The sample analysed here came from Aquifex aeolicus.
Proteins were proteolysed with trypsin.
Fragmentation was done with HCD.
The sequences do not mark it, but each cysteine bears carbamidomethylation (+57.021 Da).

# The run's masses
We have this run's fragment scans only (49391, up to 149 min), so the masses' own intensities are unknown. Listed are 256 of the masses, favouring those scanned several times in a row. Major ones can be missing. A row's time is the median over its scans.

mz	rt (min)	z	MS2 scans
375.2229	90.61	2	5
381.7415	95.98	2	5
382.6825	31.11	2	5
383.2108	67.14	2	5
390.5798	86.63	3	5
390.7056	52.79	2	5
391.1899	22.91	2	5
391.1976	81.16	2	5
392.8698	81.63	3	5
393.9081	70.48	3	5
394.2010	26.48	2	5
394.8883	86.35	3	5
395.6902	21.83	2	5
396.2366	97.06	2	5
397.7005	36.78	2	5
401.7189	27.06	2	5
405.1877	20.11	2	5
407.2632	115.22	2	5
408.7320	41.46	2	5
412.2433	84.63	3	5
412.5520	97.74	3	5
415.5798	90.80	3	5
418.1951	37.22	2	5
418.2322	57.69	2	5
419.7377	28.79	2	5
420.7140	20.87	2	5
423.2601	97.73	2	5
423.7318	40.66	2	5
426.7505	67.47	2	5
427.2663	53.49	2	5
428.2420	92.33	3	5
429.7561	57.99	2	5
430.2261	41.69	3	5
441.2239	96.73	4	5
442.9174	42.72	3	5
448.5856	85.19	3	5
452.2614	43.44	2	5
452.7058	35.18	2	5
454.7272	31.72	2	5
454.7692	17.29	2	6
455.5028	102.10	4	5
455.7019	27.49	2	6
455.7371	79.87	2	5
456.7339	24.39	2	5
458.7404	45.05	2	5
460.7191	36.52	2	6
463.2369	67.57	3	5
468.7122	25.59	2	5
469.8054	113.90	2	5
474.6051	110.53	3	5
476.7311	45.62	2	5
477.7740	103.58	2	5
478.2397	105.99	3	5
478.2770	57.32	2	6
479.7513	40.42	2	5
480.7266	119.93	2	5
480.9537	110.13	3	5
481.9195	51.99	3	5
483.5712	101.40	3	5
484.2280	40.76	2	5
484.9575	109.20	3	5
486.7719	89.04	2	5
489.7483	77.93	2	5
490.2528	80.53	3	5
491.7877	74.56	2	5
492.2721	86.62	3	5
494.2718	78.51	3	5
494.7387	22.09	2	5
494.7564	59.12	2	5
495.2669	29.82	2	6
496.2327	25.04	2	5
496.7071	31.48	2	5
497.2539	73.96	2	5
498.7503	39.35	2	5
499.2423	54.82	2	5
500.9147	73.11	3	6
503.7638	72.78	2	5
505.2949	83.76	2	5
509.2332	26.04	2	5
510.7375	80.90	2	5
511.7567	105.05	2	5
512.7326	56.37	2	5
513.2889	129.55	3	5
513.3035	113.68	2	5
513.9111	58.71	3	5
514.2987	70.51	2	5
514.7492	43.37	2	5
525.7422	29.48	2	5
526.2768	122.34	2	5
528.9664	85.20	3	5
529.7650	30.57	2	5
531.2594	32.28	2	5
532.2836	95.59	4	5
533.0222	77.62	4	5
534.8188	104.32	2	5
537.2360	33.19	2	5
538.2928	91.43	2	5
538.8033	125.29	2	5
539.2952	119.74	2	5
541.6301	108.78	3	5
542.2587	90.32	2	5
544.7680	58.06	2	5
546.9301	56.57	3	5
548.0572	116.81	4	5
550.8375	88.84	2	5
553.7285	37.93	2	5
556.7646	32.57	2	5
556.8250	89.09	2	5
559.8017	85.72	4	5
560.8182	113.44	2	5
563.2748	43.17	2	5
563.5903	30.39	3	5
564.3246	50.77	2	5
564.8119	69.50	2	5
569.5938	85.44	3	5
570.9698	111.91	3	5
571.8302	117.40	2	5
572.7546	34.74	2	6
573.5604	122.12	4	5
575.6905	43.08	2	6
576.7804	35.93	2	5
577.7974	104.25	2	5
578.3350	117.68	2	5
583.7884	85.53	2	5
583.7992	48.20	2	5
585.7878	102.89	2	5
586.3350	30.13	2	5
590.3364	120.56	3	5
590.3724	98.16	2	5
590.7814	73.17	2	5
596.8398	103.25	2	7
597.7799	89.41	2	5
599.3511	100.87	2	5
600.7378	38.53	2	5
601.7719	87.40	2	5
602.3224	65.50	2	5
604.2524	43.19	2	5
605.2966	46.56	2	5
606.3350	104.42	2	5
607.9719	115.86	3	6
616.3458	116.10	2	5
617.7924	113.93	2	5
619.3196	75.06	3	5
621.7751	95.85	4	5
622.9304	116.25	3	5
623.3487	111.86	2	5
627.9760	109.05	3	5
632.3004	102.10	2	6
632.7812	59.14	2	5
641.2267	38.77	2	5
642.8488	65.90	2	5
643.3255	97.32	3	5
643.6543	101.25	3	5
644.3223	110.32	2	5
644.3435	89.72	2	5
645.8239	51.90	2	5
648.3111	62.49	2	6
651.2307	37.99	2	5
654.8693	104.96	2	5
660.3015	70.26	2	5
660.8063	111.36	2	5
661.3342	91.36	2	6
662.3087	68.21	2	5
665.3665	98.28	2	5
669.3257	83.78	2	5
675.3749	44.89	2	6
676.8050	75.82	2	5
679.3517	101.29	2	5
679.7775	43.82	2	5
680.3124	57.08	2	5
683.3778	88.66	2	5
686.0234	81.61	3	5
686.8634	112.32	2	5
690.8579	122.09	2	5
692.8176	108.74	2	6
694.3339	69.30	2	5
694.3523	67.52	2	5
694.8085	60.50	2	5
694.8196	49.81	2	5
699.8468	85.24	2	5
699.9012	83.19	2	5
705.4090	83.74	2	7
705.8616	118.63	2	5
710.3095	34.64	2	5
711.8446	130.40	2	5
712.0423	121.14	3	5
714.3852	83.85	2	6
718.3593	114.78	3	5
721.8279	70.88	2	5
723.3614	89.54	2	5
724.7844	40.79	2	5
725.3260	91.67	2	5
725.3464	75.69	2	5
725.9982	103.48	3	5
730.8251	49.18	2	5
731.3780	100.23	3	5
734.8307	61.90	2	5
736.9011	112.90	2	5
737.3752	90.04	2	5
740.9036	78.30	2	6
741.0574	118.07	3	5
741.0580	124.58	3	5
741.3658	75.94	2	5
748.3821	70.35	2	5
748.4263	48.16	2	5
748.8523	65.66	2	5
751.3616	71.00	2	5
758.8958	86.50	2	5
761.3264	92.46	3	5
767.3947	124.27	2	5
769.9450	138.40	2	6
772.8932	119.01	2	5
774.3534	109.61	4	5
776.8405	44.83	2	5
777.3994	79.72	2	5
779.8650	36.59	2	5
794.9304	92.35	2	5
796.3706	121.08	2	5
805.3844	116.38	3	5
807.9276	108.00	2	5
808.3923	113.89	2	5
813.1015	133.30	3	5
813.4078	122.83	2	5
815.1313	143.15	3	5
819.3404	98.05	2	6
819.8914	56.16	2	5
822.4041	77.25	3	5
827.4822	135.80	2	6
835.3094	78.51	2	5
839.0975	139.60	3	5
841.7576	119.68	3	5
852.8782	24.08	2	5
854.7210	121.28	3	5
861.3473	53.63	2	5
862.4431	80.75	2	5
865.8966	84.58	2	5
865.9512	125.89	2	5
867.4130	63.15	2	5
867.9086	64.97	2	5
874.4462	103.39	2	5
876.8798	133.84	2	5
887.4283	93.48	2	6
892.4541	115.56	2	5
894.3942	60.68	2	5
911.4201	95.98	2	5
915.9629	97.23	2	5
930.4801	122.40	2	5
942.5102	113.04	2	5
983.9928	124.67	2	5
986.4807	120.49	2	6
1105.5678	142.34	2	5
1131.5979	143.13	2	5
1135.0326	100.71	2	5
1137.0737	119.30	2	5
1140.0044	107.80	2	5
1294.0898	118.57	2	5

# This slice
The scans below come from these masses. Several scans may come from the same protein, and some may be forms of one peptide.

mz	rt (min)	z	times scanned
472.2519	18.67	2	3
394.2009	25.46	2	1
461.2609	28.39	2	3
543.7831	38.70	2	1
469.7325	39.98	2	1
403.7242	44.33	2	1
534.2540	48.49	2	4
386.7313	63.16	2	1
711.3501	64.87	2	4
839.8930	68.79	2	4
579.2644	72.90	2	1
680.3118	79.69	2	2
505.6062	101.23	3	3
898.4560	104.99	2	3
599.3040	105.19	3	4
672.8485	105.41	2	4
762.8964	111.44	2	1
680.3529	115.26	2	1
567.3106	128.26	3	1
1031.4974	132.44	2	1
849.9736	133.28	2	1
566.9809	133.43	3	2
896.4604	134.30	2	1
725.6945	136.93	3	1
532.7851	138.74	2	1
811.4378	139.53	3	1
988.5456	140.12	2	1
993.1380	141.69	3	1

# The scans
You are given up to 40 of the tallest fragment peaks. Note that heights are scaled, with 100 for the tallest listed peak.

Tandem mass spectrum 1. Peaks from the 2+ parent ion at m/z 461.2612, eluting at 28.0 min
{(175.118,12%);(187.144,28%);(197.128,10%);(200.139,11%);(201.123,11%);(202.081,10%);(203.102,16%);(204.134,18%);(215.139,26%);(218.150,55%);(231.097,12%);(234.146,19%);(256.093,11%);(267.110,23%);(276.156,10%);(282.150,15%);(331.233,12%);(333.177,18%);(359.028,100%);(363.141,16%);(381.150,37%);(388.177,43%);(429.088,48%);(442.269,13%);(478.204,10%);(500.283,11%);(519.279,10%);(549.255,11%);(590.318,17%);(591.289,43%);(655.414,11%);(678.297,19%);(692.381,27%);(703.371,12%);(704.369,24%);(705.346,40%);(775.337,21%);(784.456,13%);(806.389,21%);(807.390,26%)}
Peptide matches:
1. HENPLIAK - 0.99
Protein: Fumarate hydratase (Fumarase) (fumB, O67654)
Annotated peaks: 218.150: y2, 331.233: y3, 655.414: y6, 784.456: y7, 267.110: b2, 381.150: b3, 478.204: b4, 591.289: b5, 704.369: b6, 200.139: y2-H2O, 201.123: y2-NH3, 363.141: b3-H2O

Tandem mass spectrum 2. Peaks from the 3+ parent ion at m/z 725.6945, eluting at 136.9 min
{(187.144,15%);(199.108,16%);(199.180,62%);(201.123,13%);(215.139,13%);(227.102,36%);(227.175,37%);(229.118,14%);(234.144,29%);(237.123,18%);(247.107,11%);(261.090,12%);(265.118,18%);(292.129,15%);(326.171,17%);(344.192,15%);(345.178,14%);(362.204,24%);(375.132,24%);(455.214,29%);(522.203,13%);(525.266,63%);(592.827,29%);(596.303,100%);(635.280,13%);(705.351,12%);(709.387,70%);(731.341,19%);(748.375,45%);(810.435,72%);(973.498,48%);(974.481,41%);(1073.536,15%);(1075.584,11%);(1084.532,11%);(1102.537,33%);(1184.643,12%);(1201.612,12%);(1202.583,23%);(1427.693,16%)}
Peptide matches:
1. LIMENFPEVEYTLAYQSK - 0.99
Protein: Ferrochelatase (hemH, O67083)
Annotated peaks: 234.144: y2, 362.204: y3, 525.266: y4, 596.303: y5, 709.387: y6, 810.435: y7, 973.498: y8, 1102.537: y9, 1201.612: y10, 1427.693: y12, 227.175: b2, 748.375: b6, 1073.536: b9, 1202.583: b10, 344.192: y3-H2O, 345.178: y3-NH3, 1084.532: y9-H2O, 705.351: y12-H2O++, 731.341: b6-NH3, 199.180: a2, 187.144: int. TL-CO, 199.108: int. PE-CO, 201.123: int. EV-CO, 215.139: int. TL, 227.102: int. PE, 229.118: int. EV, 237.123: int. YT-CO, 247.107: int. YT-H2O, 261.090: int. ME, 265.118: int. YT, 292.129: int. YQ, 326.171: int. PEV, 375.132: int. MEN, 455.214: int. PEVE, 522.203: int. MENF

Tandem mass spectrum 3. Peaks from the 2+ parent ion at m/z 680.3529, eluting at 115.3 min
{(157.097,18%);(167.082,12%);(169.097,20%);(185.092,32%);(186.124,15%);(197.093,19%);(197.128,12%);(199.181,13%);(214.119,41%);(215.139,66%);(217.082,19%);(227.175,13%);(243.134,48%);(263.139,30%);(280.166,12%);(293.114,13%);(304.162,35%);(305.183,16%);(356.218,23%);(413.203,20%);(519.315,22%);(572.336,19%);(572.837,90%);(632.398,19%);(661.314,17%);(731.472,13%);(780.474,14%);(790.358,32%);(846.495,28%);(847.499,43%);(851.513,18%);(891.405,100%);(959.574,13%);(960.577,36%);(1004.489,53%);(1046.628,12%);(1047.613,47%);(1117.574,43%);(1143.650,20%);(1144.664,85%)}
Peptide matches:
1. EILLTEELDER - 0.98
Protein: Thymidylate kinase (tmk, O67099)
Annotated peaks: 304.162: y2, 661.314: y5, 790.358: y6, 891.405: y7, 1004.489: y8, 1117.574: y9, 243.134: b2, 356.218: b3, 215.139: a2
Probable second peptide in the scan: VNPSLDVITLSAK [z=2] - 214.119: b2, 305.183: y3, 519.315: y5, 632.398: y6, 846.495: y8, 959.574: y9

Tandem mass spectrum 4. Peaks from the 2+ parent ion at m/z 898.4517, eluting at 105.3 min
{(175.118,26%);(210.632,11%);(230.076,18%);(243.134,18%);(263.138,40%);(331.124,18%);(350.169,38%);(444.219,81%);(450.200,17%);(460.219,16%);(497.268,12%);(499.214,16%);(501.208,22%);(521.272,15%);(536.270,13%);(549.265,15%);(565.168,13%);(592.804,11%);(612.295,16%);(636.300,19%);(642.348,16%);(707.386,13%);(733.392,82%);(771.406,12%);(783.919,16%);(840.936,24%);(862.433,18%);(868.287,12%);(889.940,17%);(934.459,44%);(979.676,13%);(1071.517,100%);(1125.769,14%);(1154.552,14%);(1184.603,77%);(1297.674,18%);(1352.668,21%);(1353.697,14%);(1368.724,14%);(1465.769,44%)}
Peptide matches:
1. DNTPAIIHYEVVPGDR - 0.99
Protein: Fumarate hydratase (Fumarase) (fumB, O67654)
Annotated peaks: 175.118: y1, 444.219: y4, 642.348: y6, 771.406: y7, 934.459: y8, 1071.517: y9, 536.270: y9++, 1184.603: y10, 592.804: y10++, 1297.674: y11, 1368.724: y12, 1465.769: y13, 733.392: y13++, 783.919: y14++, 840.936: y15++, 230.076: b2, 331.124: b3, 499.214: b5, 612.295: b6, 862.433: b8, 1154.552: b10, 1352.668: b12, 889.940: prec-NH3++

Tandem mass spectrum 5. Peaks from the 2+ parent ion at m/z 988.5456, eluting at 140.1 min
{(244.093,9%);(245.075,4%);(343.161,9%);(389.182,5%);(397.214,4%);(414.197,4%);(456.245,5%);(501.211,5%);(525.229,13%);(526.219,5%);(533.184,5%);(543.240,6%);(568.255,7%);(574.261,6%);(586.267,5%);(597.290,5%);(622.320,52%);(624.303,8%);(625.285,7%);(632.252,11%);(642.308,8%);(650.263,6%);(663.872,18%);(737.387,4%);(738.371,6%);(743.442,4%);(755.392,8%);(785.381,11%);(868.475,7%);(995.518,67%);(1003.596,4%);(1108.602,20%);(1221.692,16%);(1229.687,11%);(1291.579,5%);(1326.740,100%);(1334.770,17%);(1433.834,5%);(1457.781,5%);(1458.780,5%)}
Peptide matches:
1. EGINEVILLPLYPQYSK - 0.90
Protein: Ferrochelatase (hemH, O67083)
Annotated peaks: 622.320: y5, 785.381: y6, 995.518: y8, 1108.602: y9, 1221.692: y10, 1334.770: y11, 1433.834: y12, 414.197: b4, 543.240: b5, 642.308: b6, 755.392: b7, 868.475: b8, 525.229: b5-H2O, 526.219: b5-NH3, 624.303: b6-H2O, 625.285: b6-NH3, 737.387: b7-H2O, 738.371: b7-NH3, 244.093: int. NE, 343.161: int. NEV, 389.182: int. YPQ, 456.245: int. INEV
Probable second peptide in the scan: VGGGM(+15.99)TMPPEFIVQEVLR [z=2] - 650.263: b7, 743.442: y6, 1003.596: y8, 1229.687: y10, 1326.740: y11, 1457.781: y12

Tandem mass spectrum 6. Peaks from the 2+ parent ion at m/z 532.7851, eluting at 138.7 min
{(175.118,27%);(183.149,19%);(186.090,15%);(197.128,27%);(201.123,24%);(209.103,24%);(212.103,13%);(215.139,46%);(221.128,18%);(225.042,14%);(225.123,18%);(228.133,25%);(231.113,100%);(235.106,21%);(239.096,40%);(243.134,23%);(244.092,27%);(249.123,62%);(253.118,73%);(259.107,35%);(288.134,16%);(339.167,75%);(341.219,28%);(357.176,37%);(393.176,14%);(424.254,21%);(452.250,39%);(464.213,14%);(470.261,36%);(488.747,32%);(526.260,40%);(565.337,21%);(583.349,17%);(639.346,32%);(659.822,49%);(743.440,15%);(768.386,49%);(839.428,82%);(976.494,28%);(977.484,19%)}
Peptide matches:
1. ELNLLAGTFS - 0.99
Protein: dTTP/UTP pyrophosphatase (aq_1718, O67613)
Annotated peaks: 253.118: y2, 243.134: b2, 357.176: b3, 470.261: b4, 583.349: b5, 235.106: y2-H2O, 393.176: y4-H2O, 464.213: y5-H2O, 225.123: b2-H2O, 339.167: b3-H2O, 452.250: b4-H2O, 565.337: b5-H2O, 215.139: a2, 341.219: int. LNL

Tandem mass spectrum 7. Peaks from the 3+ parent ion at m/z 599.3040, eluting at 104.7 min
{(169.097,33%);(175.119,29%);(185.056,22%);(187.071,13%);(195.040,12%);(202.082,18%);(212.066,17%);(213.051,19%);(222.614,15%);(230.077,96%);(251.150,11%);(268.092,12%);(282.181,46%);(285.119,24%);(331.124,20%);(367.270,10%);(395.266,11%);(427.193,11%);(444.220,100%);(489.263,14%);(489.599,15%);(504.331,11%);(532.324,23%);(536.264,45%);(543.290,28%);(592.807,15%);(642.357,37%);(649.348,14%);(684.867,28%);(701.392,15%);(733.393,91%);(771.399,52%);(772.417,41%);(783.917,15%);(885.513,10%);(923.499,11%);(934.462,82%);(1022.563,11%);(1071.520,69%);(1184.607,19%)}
Same neutral mass as scan 4, in a different charge state. Shared peaks include that scan's y7, y8, y9, y9++, y10, y10++, y13++ and y14++.
Peptide matches:
1. DNTPAIIHYEVVPGDR - 0.99
Protein: Fumarate hydratase (Fumarase) (fumB, O67654)
Annotated peaks: 175.119: y1, 444.220: y4, 222.614: y4++, 543.290: y5, 642.357: y6, 771.399: y7, 934.462: y8, 1071.520: y9, 536.264: y9++, 1184.607: y10, 592.807: y10++, 649.348: y11++, 684.867: y12++, 733.393: y13++, 489.263: y13+++, 783.917: y14++, 230.077: b2, 331.124: b3, 427.193: y4-NH3, 212.066: b2-H2O, 213.051: b2-NH3, 202.082: a2, 169.097: int. PA, 251.150: int. IH, 282.181: int. PAI, 395.266: int. PAII, 532.324: int. PAIIH, 489.599: y13+++ M+1

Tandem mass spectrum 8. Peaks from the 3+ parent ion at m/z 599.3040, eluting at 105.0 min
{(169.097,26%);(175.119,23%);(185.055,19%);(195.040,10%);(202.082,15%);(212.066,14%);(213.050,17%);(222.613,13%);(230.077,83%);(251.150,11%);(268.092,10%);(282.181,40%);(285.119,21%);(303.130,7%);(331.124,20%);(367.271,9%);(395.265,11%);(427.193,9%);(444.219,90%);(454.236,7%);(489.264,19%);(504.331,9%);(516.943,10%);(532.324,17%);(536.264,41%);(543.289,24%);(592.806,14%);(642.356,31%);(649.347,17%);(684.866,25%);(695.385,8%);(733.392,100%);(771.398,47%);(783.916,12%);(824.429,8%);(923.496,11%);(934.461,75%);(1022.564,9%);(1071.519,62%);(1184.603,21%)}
The same precursor as scan 7 and at about the same time. Shared peaks include scan 7's y9++, y10, y10++, y11++, y12++, y13++, y13+++ and y14++.
Peptide matches:
1. DNTPAIIHYEVVPGDR - 0.99
Protein: Fumarate hydratase (Fumarase) (fumB, O67654)
Annotated peaks: 175.119: y1, 444.219: y4, 222.613: y4++, 543.289: y5, 642.356: y6, 771.398: y7, 934.461: y8, 1071.519: y9, 536.264: y9++, 1184.603: y10, 592.806: y10++, 649.347: y11++, 684.866: y12++, 733.392: y13++, 489.264: y13+++, 783.916: y14++, 230.077: b2, 331.124: b3, 427.193: y4-NH3, 212.066: b2-H2O, 213.050: b2-NH3, 202.082: a2, 303.130: a3, 169.097: int. PA, 251.150: int. IH, 282.181: int. PAI, 395.265: int. PAII, 532.324: int. PAIIH, 695.385: int. PAIIHY

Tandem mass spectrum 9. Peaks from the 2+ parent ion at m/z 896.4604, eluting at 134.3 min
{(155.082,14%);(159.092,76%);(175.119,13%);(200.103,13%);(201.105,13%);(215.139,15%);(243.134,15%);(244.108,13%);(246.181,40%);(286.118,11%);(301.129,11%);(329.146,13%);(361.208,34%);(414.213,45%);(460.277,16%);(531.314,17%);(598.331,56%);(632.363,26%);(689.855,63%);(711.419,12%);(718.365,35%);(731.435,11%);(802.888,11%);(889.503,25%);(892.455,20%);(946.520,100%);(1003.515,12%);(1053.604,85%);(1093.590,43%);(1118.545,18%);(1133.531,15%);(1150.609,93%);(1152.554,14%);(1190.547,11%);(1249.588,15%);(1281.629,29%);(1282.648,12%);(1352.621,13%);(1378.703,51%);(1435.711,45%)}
Peptide matches:
1. IGWGPMGFGGTVTAVDVK - 0.99
Protein: Fumarate hydratase (Fumarase) (fumB, O67654)
Annotated peaks: 246.181: y2, 361.208: y3, 460.277: y4, 531.314: y5, 632.363: y6, 731.435: y7, 889.503: y9, 946.520: y10, 1093.590: y11, 1150.609: y12, 1378.703: y14, 689.855: y14++, 1435.711: y15, 718.365: y15++, 414.213: b4, 802.888: y16-NH3++, 155.082: int. GP, 244.108: int. GW, 301.129: int. GWG, 159.092: immonium W
Probable second peptide in the scan: ELLNAMDEYIPTPQR [z=2] - 175.119: y1, 243.134: b2, 598.331: y5, 711.419: y6, 1003.515: y8, 1118.545: y9, 1249.588: y10

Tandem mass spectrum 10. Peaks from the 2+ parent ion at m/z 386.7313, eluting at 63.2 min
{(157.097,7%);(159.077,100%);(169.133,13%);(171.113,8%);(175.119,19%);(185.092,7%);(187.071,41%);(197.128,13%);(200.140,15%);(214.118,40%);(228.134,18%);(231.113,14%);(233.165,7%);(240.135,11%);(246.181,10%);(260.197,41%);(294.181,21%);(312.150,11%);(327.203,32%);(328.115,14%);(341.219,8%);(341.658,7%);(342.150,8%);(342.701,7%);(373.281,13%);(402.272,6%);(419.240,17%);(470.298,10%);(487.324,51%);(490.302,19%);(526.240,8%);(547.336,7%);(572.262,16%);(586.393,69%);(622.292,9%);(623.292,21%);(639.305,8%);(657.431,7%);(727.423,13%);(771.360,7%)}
Peptide matches:
1. DAVNILK - 0.99
Protein: dTTP/UTP pyrophosphatase (aq_1718, O67613)
Annotated peaks: 260.197: y2, 373.281: y3, 487.324: y4, 586.393: y5, 657.431: y6, 187.071: b2, 470.298: y4-NH3, 159.077: a2, 171.113: int. AV, 200.140: int. NI-CO, 214.118: int. VN, 228.134: int. NI, 327.203: int. VNI, 341.219: int. NIL

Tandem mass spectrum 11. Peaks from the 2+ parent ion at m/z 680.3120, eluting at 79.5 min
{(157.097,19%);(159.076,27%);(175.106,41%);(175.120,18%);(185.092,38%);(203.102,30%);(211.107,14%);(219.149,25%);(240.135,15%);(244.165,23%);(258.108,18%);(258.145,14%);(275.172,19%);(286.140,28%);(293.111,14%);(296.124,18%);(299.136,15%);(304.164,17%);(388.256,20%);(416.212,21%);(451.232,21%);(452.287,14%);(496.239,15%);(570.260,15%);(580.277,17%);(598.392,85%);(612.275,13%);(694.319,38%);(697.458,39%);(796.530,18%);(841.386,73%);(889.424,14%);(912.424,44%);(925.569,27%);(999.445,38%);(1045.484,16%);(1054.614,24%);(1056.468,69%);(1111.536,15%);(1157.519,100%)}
Peptide matches:
1. TTTGSAFNEFER - 0.99
Protein: Ferrochelatase (hemH, O67083)
Annotated peaks: 175.120: y1, 304.164: y2, 451.232: y3, 580.277: y4, 694.319: y5, 841.386: y6, 912.424: y7, 999.445: y8, 1157.519: y10, 203.102: b2, 1056.468: b10, 570.260: y10-H2O++, 185.092: b2-H2O, 286.140: b3-H2O, 175.106: a2, 159.076: int. TG

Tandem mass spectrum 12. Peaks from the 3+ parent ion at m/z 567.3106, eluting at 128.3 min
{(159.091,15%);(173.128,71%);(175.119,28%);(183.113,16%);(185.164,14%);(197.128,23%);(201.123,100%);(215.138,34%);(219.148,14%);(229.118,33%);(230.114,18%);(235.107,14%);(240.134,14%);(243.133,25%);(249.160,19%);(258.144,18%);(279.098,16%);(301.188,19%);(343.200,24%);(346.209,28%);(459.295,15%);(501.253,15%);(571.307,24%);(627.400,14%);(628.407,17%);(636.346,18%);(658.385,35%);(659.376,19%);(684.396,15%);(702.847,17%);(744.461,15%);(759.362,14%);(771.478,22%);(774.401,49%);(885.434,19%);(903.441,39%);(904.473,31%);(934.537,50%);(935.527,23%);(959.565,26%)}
Peptide matches:
1. EVLTQILEN(+0.98)AEIAQK - 0.99
Protein: Fumarate hydratase (Fumarase) (fumB, O67654)
Annotated peaks: 346.209: y3, 459.295: y4, 659.376: y6, 774.401: y7, 903.441: y8, 229.118: b2, 571.307: b5, 684.396: b6, 258.144: y2-NH3, 885.434: y8-H2O, 201.123: a2, 343.200: int. LTQ

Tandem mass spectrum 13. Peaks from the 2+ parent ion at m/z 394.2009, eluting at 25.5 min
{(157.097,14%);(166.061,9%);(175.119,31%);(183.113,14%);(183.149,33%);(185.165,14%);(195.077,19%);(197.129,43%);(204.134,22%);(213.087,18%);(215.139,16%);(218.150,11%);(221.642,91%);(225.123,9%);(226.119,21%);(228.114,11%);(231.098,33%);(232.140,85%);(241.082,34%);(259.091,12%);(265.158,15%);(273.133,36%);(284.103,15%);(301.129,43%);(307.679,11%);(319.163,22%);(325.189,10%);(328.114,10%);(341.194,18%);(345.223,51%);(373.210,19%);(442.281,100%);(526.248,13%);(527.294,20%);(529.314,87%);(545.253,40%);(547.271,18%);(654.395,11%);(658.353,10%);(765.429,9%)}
Peptide matches:
1. EESPIGR - 0.99
Protein: Fumarate hydratase (Fumarase) (fumB, O67654)
Annotated peaks: 175.119: y1, 232.140: y2, 345.223: y3, 442.281: y4, 221.642: y4++, 529.314: y5, 265.158: y5++, 658.353: y6, 259.091: b2, 241.082: b2-H2O, 328.114: b3-H2O, 231.098: a2

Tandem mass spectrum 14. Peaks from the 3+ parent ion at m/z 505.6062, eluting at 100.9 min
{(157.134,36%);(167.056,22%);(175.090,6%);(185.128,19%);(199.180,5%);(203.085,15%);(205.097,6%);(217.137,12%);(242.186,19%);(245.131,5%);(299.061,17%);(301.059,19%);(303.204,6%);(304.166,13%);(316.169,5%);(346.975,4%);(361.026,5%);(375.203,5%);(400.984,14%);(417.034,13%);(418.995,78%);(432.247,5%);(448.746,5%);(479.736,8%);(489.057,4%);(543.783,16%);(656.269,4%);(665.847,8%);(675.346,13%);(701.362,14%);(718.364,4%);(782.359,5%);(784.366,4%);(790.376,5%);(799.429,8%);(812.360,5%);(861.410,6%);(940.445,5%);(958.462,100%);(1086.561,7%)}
Peptide matches:
1. LAMLKPADGWEGVK - 0.99
Protein: Fumarate hydratase (Fumarase) (fumB, O67654)
Annotated peaks: 303.204: y3, 432.247: y4, 675.346: y6, 790.376: y7, 861.410: y8, 958.462: y9, 479.736: y9++, 1086.561: y10, 543.783: y10++, 665.847: y12++, 701.362: y13++, 185.128: b2, 316.169: b3, 940.445: y9-H2O, 157.134: a2, 175.090: int. AM-CO, 203.085: int. AM, 217.137: int. ML-CO, 242.186: int. LK, 245.131: int. ML, 656.269: int. PADGWE

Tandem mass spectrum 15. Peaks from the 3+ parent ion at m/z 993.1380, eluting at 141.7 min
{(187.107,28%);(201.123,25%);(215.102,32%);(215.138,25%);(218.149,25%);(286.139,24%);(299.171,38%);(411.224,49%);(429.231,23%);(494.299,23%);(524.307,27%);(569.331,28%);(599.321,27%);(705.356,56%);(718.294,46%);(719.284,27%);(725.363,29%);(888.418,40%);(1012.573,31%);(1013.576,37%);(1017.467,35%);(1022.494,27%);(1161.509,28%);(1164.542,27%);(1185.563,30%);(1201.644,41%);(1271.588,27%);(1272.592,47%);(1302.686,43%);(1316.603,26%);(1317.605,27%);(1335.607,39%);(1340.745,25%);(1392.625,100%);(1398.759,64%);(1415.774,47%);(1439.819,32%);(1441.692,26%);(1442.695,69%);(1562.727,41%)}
Peptide matches:
1. FAGPNACPPFTVGVGIGGNFEYCAYLAK - 0.90
Protein: Fumarate hydratase (Fumarase) (fumB, O67654)
Annotated peaks: 218.149: y2, 494.299: y4, 725.363: y6, 888.418: y7, 1017.467: y8, 1164.542: y9, 1335.607: y11, 1392.625: y12, 1562.727: y14, 718.294: b7, 1316.603: b13, 201.123: y2-NH3, 1317.605: y11-H2O, 599.321: int. PPFTVG
Probable second peptide in the scan: DVLTIGLSYTSQPFGEGAK [z=2] - 215.102: b2, 429.231: b4, 705.356: y7, 1271.588: y12, 1441.692: y14

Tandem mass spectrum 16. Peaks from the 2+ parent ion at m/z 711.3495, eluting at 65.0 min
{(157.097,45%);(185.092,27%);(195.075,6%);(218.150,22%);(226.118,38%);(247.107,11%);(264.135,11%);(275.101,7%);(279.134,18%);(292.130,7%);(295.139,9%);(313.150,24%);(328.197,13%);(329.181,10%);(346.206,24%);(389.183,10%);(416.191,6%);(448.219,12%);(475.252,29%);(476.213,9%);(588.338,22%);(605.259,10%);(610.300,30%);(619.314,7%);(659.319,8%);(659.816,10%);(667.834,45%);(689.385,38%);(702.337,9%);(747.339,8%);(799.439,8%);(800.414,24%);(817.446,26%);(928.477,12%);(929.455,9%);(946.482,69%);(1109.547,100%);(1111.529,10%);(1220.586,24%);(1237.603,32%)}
Peptide matches:
1. SPQYEQTLEQAK - 0.99
Protein: Ferrochelatase (hemH, O67083)
Annotated peaks: 218.150: y2, 346.206: y3, 475.252: y4, 588.338: y5, 689.385: y6, 817.446: y7, 946.482: y8, 1109.547: y9, 1237.603: y10, 619.314: y10++, 667.834: y11++, 185.092: b2, 313.150: b3, 476.213: b4, 605.259: b5, 328.197: y3-H2O, 329.181: y3-NH3, 799.439: y7-H2O, 800.414: y7-NH3, 928.477: y8-H2O, 1220.586: y10-NH3, 610.300: y10-H2O++, 659.319: y11-NH3++, 295.139: b3-H2O, 157.097: a2, 448.219: a4, 702.337: prec-H2O++, 226.118: int. PQ, 264.135: int. QY-CO, 292.130: int. QY, 389.183: int. PQY, 659.816: y11-NH3++ M+1

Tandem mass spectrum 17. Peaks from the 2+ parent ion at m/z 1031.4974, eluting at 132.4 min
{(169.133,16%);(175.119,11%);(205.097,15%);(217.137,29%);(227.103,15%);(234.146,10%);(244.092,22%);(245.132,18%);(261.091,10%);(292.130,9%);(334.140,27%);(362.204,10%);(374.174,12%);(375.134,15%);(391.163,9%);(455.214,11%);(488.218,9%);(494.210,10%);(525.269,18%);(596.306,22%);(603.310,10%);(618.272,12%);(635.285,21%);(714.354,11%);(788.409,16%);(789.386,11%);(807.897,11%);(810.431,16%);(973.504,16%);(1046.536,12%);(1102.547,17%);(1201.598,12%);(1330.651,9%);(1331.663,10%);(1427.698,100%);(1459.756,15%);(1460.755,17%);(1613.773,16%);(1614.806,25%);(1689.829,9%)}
Compared with scan 2, this peptide measures about 113.08 Da lighter. Shared peaks include scan 2's y3, y4, y5, y7, y8, y9, y10 and y12. Moved by the same mass: that scan's b6 to 635.285 (b5 here).
Peptide matches:
1. IMENFPEVEYTLAYQSK - 0.99
Protein: Ferrochelatase (hemH, O67083)
Annotated peaks: 234.146: y2, 362.204: y3, 525.269: y4, 596.306: y5, 810.431: y7, 973.504: y8, 1102.547: y9, 1201.598: y10, 1330.651: y11, 1427.698: y12, 714.354: y12++, 245.132: b2, 374.174: b3, 488.218: b4, 635.285: b5, 217.137: a2, 227.103: int. PE, 244.092: int. EN, 261.091: int. ME, 292.130: int. YQ, 375.134: int. MEN, 391.163: int. ENF, 455.214: int. PEVE, 1331.663: y11 M+1

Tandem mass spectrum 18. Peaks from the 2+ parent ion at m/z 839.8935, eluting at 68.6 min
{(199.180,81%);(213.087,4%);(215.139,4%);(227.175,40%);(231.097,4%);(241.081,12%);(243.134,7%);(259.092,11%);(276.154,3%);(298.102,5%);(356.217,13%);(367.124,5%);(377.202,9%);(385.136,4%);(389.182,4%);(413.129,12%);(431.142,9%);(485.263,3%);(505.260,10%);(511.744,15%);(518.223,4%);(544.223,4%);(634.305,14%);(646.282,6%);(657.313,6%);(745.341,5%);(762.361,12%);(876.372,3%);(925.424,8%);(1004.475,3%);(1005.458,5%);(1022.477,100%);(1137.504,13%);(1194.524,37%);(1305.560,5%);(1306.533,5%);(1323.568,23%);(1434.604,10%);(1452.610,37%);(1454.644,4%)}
Peptide matches:
1. LIEEGDPYQEQTEK - 0.99
Protein: Ferrochelatase (hemH, O67083)
Annotated peaks: 276.154: y2, 377.202: y3, 505.260: y4, 634.305: y5, 762.361: y6, 925.424: y7, 1022.477: y8, 511.744: y8++, 1137.504: y9, 1194.524: y10, 1323.568: y11, 1452.610: y12, 227.175: b2, 356.217: b3, 485.263: b4, 657.313: b6, 745.341: y6-NH3, 1004.475: y8-H2O, 1005.458: y8-NH3, 1305.560: y11-H2O, 1306.533: y11-NH3, 1434.604: y12-H2O, 199.180: a2, 213.087: int. DP, 215.139: int. IE-CO, 231.097: int. TE, 241.081: int. EE-H2O, 243.134: int. IE, 259.092: int. EE, 389.182: int. PYQ, 431.142: int. EEGD, 518.223: int. PYQE, 646.282: int. PYQEQ

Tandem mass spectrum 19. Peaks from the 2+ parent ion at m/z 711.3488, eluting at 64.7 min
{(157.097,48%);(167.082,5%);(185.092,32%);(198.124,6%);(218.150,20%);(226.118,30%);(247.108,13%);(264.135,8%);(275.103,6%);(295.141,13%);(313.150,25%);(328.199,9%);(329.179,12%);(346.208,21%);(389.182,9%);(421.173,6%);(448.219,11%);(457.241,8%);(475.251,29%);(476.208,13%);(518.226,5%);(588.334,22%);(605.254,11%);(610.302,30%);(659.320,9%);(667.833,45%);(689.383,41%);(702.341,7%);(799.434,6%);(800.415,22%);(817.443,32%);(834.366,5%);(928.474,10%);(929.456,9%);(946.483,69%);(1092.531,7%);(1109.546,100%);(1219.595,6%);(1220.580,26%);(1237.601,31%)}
The same precursor as scan 16 and at about the same time. Shared peaks include that scan's y4, y5, y6, y7, y8, y9, y10 and y11++.
Peptide matches:
1. SPQYEQTLEQAK - 0.99
Protein: Ferrochelatase (hemH, O67083)
Annotated peaks: 218.150: y2, 346.208: y3, 475.251: y4, 588.334: y5, 689.383: y6, 817.443: y7, 946.483: y8, 1109.546: y9, 1237.601: y10, 667.833: y11++, 185.092: b2, 313.150: b3, 605.254: b5, 834.366: b7, 328.199: y3-H2O, 329.179: y3-NH3, 457.241: y4-H2O, 799.434: y7-H2O, 800.415: y7-NH3, 928.474: y8-H2O, 929.456: y8-NH3, 1219.595: y10-H2O, 1220.580: y10-NH3, 610.302: y10-H2O++, 659.320: y11-NH3++, 167.082: b2-H2O, 295.141: b3-H2O, 157.097: a2, 702.341: prec-H2O++, 198.124: int. PQ-CO, 226.118: int. PQ, 389.182: int. PQY, 421.173: int. QYE, 518.226: int. PQYE

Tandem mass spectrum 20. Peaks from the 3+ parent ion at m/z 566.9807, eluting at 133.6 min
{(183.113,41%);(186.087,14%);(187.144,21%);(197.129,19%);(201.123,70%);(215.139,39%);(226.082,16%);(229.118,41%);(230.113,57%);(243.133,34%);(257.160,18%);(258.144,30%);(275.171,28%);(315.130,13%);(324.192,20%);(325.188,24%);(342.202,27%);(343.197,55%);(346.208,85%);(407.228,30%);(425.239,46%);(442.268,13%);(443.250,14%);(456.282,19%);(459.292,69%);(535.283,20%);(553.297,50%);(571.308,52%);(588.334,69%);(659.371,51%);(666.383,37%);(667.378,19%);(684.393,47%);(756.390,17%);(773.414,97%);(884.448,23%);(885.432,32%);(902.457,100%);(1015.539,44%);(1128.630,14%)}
Against scan 12, the neutral mass is about 0.99 Da lighter. Shared peaks include scan 12's b2, b5, b6, y3, y4 and y6. Shifted by that mass: that scan's y7 to 773.414, y8 to 902.457.
Peptide matches:
1. EVLTQILENAEIAQK - 0.99
Protein: Fumarate hydratase (Fumarase) (fumB, O67654)
Annotated peaks: 275.171: y2, 346.208: y3, 459.292: y4, 588.334: y5, 659.371: y6, 773.414: y7, 902.457: y8, 1015.539: y9, 1128.630: y10, 229.118: b2, 342.202: b3, 443.250: b4, 571.308: b5, 684.393: b6, 257.160: y2-H2O, 258.144: y2-NH3, 442.268: y4-NH3, 756.390: y7-NH3, 884.448: y8-H2O, 885.432: y8-NH3, 324.192: b3-H2O, 425.239: b4-H2O, 553.297: b5-H2O, 666.383: b6-H2O, 201.123: a2, 186.087: int. NA, 187.144: int. LT-CO, 197.129: int. LT-H2O, 215.139: int. LT, 230.113: int. TQ, 243.133: int. LE, 315.130: int. ENA, 325.188: int. LTQ-H2O, 343.197: int. LTQ, 456.282: int. LTQI

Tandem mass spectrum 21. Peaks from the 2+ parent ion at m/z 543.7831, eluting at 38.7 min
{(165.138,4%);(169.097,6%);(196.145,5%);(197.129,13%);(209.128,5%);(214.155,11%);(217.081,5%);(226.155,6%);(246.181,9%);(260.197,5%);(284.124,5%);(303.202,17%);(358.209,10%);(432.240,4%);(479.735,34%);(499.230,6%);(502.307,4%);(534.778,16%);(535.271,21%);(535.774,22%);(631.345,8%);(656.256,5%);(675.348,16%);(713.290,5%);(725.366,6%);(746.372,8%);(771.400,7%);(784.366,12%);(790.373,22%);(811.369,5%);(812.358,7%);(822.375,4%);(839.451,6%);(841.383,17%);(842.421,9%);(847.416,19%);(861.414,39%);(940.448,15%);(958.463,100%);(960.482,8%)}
Compared with scan 14, this peptide measures about 428.25 Da lighter. The peaks in common include that scan's y3, y4, y6, y7, y8, y9 and y9++.
Peptide matches:
1. KPADGWEGVK - 0.99
Protein: Fumarate hydratase (Fumarase) (fumB, O67654)
Annotated peaks: 246.181: y2, 303.202: y3, 432.240: y4, 675.348: y6, 790.373: y7, 861.414: y8, 958.463: y9, 479.735: y9++, 226.155: b2, 784.366: b7, 841.383: b8, 940.448: b9, 209.128: b2-NH3, 534.778: prec-H2O++, 535.271: prec-NH3++, 169.097: int. PA, 284.124: int. PAD, 535.774: prec-NH3++ M+1

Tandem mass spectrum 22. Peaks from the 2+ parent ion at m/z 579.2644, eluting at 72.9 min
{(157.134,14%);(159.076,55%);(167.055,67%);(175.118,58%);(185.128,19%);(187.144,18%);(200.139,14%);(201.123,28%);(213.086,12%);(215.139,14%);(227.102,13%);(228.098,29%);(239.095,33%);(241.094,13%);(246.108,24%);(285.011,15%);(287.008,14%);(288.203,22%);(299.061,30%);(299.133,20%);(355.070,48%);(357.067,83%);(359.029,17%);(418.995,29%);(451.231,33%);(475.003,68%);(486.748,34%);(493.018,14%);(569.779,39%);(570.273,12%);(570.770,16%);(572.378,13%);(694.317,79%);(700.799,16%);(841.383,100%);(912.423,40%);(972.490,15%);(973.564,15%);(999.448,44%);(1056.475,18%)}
Compared with scan 11, this peptide measures about 202.10 Da lighter. Recurring here: scan 11's y1, y3, y5, y6, y7 and y8.
Peptide matches:
1. TGSAFNEFER - 0.99
Protein: Ferrochelatase (hemH, O67083)
Annotated peaks: 175.118: y1, 451.231: y3, 694.317: y5, 841.383: y6, 912.423: y7, 999.448: y8, 1056.475: y9, 159.076: b2, 246.108: b3, 228.098: b3-H2O, 299.133: b4-H2O

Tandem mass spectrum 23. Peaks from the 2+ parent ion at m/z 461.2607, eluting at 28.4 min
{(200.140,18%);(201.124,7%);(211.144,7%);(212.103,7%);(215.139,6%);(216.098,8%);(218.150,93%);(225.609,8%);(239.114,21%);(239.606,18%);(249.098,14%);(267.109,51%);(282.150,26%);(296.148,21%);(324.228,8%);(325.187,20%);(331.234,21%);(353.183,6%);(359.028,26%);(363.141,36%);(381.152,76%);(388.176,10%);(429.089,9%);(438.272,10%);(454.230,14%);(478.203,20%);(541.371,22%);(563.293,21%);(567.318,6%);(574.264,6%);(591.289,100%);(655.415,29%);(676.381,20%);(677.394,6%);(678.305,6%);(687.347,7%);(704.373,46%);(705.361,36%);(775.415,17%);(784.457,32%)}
The same precursor as scan 1 and at about the same time. Shared peaks include that scan's b3, b4, b5, b6, y2, y3, y6 and y7.
Peptide matches:
1. HENPLIAK - 0.99
Protein: Fumarate hydratase (Fumarase) (fumB, O67654)
Annotated peaks: 218.150: y2, 331.234: y3, 541.371: y5, 655.415: y6, 784.457: y7, 267.109: b2, 381.152: b3, 478.203: b4, 239.606: b4++, 591.289: b5, 296.148: b5++, 704.373: b6, 775.415: b7, 200.140: y2-H2O, 201.124: y2-NH3, 249.098: b2-H2O, 363.141: b3-H2O, 574.264: b5-NH3, 687.347: b6-NH3, 239.114: a2, 563.293: a5, 676.381: a6, 211.144: int. PL, 212.103: int. NP, 324.228: int. PLI, 325.187: int. NPL, 438.272: int. NPLI, 454.230: int. ENPL

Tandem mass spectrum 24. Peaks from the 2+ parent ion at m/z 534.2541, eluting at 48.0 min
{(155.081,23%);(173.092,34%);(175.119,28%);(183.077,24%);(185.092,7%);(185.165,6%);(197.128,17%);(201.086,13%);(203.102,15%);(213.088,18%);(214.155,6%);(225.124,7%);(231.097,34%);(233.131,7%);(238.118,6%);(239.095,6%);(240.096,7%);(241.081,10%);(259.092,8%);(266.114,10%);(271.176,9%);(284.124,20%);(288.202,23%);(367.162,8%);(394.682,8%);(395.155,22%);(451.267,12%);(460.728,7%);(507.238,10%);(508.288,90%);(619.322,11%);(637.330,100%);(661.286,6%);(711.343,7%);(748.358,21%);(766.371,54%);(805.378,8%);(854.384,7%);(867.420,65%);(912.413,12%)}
Peptide matches:
1. EATEEGYLR - 0.99
Protein: Fumarate hydratase (Fumarase) (fumB, O67654)
Annotated peaks: 175.119: y1, 288.202: y2, 451.267: y3, 508.288: y4, 637.330: y5, 766.371: y6, 867.420: y7, 201.086: b2, 271.176: y2-NH3, 619.322: y5-H2O, 748.358: y6-H2O, 460.728: y8-H2O++, 183.077: b2-H2O, 284.124: b3-H2O, 173.092: a2, 203.102: int. TE-CO, 213.088: int. TE-H2O, 231.097: int. TE, 241.081: int. EE-H2O, 259.092: int. EE

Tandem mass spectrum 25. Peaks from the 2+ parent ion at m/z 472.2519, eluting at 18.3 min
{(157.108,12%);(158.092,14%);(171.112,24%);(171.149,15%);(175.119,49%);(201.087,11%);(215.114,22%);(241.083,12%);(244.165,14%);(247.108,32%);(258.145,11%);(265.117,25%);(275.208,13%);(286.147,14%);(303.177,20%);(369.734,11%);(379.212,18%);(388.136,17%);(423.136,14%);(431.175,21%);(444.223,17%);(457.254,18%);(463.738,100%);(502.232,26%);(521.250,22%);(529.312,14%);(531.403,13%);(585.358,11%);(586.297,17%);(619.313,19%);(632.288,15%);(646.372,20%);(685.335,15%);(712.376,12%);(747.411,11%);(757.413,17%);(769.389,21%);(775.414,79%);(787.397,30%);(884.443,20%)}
Peptide matches:
1. REESPIGR - 0.99
Protein: Fumarate hydratase (Fumarase) (fumB, O67654)
Annotated peaks: 175.119: y1, 529.312: y5, 787.397: y7, 286.147: b2, 502.232: b4, 712.376: b6, 769.389: b7, 157.108: y1-H2O, 158.092: y1-NH3, 215.114: y2-NH3, 463.738: prec-NH3++

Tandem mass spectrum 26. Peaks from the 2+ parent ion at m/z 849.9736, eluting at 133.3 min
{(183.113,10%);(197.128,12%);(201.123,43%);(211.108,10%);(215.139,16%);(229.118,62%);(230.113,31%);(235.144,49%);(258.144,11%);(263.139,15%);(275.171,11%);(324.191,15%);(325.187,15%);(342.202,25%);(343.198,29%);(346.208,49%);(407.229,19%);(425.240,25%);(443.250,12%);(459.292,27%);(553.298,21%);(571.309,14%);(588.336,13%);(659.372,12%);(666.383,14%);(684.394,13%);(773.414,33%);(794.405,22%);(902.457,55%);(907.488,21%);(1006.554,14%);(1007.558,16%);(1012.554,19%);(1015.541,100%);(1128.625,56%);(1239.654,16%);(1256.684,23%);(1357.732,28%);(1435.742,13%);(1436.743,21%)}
Same neutral mass as scan 20, in a different charge state and at about the same time. Shared peaks include that scan's y3, y4, y5, y6, y7, y8, y9 and y10.
Peptide matches:
1. EVLTQILENAEIAQK - 0.90
Protein: Fumarate hydratase (Fumarase) (fumB, O67654)
Annotated peaks: 275.171: y2, 346.208: y3, 459.292: y4, 588.336: y5, 659.372: y6, 773.414: y7, 902.457: y8, 1015.541: y9, 1128.625: y10, 1256.684: y11, 1357.732: y12, 229.118: b2, 342.202: b3, 443.250: b4, 571.309: b5, 684.394: b6, 258.144: y2-NH3, 1239.654: y11-NH3, 211.108: b2-H2O, 324.191: b3-H2O, 425.240: b4-H2O, 553.298: b5-H2O, 666.383: b6-H2O, 201.123: a2, 197.128: int. LT-H2O, 215.139: int. LT, 230.113: int. TQ, 325.187: int. LTQ-H2O, 343.198: int. LTQ

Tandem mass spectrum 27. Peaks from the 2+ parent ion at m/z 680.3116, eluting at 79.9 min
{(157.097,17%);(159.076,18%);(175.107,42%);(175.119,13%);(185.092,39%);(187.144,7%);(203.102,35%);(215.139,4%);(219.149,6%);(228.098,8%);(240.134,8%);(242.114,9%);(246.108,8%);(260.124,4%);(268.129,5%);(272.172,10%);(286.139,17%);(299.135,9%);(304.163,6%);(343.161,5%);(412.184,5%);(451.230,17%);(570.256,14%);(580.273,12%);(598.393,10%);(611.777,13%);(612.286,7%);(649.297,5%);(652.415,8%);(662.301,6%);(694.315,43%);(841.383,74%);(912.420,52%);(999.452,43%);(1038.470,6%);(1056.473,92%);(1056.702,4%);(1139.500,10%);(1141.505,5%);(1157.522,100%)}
Same precursor as scan 11 and at about the same time. The peaks in common include scan 11's y2, y3, y4, y5, y6, y7, y8 and y10.
Peptide matches:
1. TTTGSAFNEFER - 0.99
Protein: Ferrochelatase (hemH, O67083)
Annotated peaks: 175.119: y1, 304.163: y2, 451.230: y3, 580.273: y4, 694.315: y5, 841.383: y6, 912.420: y7, 999.452: y8, 1157.522: y10, 203.102: b2, 570.256: y10-H2O++, 185.092: b2-H2O, 286.139: b3-H2O, 343.161: b4-H2O, 175.107: a2, 159.076: int. TG, 228.098: int. TGS-H2O, 242.114: int. TTG-H2O, 246.108: int. TGS, 260.124: int. TTG

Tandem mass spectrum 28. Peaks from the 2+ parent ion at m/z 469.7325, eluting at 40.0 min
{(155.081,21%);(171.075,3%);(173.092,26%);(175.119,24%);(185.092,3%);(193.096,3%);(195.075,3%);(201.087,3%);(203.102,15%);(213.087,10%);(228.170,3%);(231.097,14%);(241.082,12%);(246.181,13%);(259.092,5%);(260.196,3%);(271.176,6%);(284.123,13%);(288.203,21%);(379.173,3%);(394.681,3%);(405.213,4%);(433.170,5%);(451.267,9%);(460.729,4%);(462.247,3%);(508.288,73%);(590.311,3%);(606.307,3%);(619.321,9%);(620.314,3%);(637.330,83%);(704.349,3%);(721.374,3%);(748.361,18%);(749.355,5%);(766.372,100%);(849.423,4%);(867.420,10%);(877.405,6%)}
Against scan 24, the neutral mass is about 129.04 Da lighter. Recurring here: scan 24's y1, y2, y3, y4, y5, y6 and y7.
Peptide matches:
1. ATEEGYLR - 0.99
Protein: Fumarate hydratase (Fumarase) (fumB, O67654)
Annotated peaks: 175.119: y1, 288.203: y2, 451.267: y3, 508.288: y4, 637.330: y5, 766.372: y6, 867.420: y7, 173.092: b2, 271.176: y2-NH3, 619.321: y5-H2O, 748.361: y6-H2O, 155.081: b2-H2O, 284.123: b3-H2O, 460.729: prec-H2O++, 203.102: int. TE-CO, 213.087: int. TE-H2O, 231.097: int. TE, 241.082: int. EE-H2O, 259.092: int. EE

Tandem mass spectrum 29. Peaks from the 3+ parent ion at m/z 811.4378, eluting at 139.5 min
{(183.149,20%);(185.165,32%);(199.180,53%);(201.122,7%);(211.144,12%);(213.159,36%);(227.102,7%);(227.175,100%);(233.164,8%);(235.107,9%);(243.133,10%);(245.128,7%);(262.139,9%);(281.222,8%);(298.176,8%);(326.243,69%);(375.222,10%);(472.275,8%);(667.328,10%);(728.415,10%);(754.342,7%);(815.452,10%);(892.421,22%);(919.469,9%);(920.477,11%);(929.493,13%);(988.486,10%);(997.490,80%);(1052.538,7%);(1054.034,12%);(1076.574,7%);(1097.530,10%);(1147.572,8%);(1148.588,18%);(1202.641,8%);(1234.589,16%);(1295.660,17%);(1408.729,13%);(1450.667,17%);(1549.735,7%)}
Peptide matches:
1. LLVIPISFVSEHSETLYELDK - 0.99
Protein: Ferrochelatase (hemH, O67083)
Annotated peaks: 262.139: y2, 375.222: y3, 667.328: y5, 1097.530: y9, 1234.589: y10, 1450.667: y12, 1549.735: y13, 892.421: y15++, 997.490: y17++, 1054.034: y18++, 227.175: b2, 326.243: b3, 988.486: y17-H2O++, 199.180: a2, 183.149: int. IP-CO, 185.165: int. LV-CO, 201.122: int. IS, 211.144: int. IP, 213.159: int. LV, 235.107: int. SF, 243.133: int. EL, 298.176: int. PIS

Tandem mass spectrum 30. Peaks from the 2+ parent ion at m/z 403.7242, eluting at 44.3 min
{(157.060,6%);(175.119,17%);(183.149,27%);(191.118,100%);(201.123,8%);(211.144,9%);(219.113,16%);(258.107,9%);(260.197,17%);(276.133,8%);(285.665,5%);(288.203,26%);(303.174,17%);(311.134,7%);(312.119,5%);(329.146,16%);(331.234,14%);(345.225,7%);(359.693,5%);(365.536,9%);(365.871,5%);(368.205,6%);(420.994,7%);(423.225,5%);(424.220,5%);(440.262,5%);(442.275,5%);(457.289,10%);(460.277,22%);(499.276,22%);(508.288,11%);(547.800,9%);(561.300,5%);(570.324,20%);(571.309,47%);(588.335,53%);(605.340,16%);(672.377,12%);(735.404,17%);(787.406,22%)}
Peptide matches:
1. AFQEALK - 0.99
Protein: Fumarate hydratase (Fumarase) (fumB, O67654)
Annotated peaks: 260.197: y2, 331.234: y3, 460.277: y4, 588.335: y5, 735.404: y6, 368.205: y6++, 219.113: b2, 570.324: y5-H2O, 571.309: y5-NH3, 285.665: y5-H2O++, 359.693: y6-NH3++, 191.118: a2, 258.107: int. QE, 276.133: int. FQ, 311.134: int. QEA-H2O, 329.146: int. QEA

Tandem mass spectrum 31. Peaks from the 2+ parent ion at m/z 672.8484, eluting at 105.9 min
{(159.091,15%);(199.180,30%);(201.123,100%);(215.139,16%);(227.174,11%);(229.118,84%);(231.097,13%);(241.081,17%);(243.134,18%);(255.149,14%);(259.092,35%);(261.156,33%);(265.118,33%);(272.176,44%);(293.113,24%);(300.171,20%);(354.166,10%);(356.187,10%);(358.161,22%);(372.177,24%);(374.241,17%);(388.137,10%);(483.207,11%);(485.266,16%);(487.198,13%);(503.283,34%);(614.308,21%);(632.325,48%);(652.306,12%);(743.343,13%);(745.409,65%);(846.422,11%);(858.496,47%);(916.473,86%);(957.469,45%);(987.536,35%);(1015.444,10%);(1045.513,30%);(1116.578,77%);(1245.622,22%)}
Peptide matches:
1. VEEELLEEINK - 0.99
Protein: Fumarate hydratase (Fumarase) (fumB, O67654)
Annotated peaks: 261.156: y2, 374.241: y3, 503.283: y4, 632.325: y5, 745.409: y6, 858.496: y7, 987.536: y8, 1116.578: y9, 1245.622: y10, 229.118: b2, 358.161: b3, 614.308: y5-H2O, 201.123: a2, 199.180: int. LL-CO, 215.139: int. EL-CO, 227.174: int. LL, 231.097: int. EE-CO, 241.081: int. EE-H2O, 243.134: int. EL, 259.092: int. EE, 354.166: int. EEL-H2O, 372.177: int. EEL, 388.137: int. EEE

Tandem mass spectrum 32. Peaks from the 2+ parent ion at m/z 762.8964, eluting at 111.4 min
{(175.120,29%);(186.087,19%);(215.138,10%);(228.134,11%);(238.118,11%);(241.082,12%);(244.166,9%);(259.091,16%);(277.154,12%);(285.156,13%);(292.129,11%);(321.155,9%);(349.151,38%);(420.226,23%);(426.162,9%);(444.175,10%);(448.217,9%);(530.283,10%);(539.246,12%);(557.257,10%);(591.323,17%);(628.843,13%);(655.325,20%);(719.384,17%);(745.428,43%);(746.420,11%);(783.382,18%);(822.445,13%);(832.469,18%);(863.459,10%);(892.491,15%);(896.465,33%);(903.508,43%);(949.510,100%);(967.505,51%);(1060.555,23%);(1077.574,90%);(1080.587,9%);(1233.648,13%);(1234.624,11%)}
Peptide matches:
1. GAYGVQGFGATIVER - 0.99
Protein: dTTP/UTP pyrophosphatase (aq_1718, O67613)
Annotated peaks: 175.120: y1, 745.428: y7, 892.491: y8, 949.510: y9, 1077.574: y10, 1233.648: y12, 292.129: b3, 349.151: b4, 448.217: b5, 1060.555: y10-NH3, 530.283: y10-H2O++, 321.155: a4, 420.226: a5, 186.087: int. QG, 215.138: int. TI, 228.134: int. VQ, 285.156: int. GVQ

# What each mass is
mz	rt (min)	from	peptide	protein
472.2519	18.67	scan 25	REESPIGR	fumB
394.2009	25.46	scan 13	EESPIGR	fumB
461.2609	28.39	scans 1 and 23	HENPLIAK	fumB
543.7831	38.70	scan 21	KPADGWEGVK	fumB
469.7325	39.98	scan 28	ATEEGYLR	fumB
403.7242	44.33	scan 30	AFQEALK	fumB
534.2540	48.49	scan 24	EATEEGYLR	fumB
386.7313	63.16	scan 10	DAVNILK	aq_1718
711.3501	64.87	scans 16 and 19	SPQYEQTLEQAK	hemH
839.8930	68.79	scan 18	LIEEGDPYQEQTEK	hemH
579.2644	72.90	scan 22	TGSAFNEFER	hemH
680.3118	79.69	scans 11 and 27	TTTGSAFNEFER	hemH
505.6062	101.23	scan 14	LAMLKPADGWEGVK	fumB
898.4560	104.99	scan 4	DNTPAIIHYEVVPGDR	fumB
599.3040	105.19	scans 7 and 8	DNTPAIIHYEVVPGDR	fumB
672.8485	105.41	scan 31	VEEELLEEINK	fumB
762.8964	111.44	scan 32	GAYGVQGFGATIVER	aq_1718
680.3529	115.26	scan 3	EILLTEELDER	tmk
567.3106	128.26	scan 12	EVLTQILEN(+0.98)AEIAQK	fumB
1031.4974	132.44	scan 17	IMENFPEVEYTLAYQSK	hemH
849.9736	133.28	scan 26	EVLTQILENAEIAQK	fumB
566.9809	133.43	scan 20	EVLTQILENAEIAQK	fumB
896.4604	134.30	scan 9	IGWGPMGFGGTVTAVDVK	fumB
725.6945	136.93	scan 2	LIMENFPEVEYTLAYQSK	hemH
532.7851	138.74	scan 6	ELNLLAGTFS	aq_1718
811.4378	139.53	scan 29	LLVIPISFVSEHSETLYELDK	hemH
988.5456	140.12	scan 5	EGINEVILLPLYPQYSK	hemH
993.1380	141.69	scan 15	FAGPNACPPFTVGVGIGGNFEYCAYLAK	fumB

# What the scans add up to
- Scans 1, 4, 7, 8, 9, 12, 13, 14, 15, 20, 21, 23, 24, 25, 26, 28, 30 and 31: 13 peptides of Fumarate hydratase (Fumarase) (fumB, O67654). These scans cover residues 31-60, 99-107, 123-138, 156-169, 178-205 and 216-252 of its 281 residues.
- Scans 2, 5, 11, 16, 17, 18, 19, 22, 27 and 29: 8 peptides of Ferrochelatase (hemH, O67083). These scans cover residues 64-75, 108-136, 191-204, 208-225 and 251-271 of its 309 residues.
- Scans 6, 10 and 32: 3 peptides of dTTP/UTP pyrophosphatase (aq_1718, O67613). These scans cover residues 85-91, 145-159 and 181-190 of its 190 residues.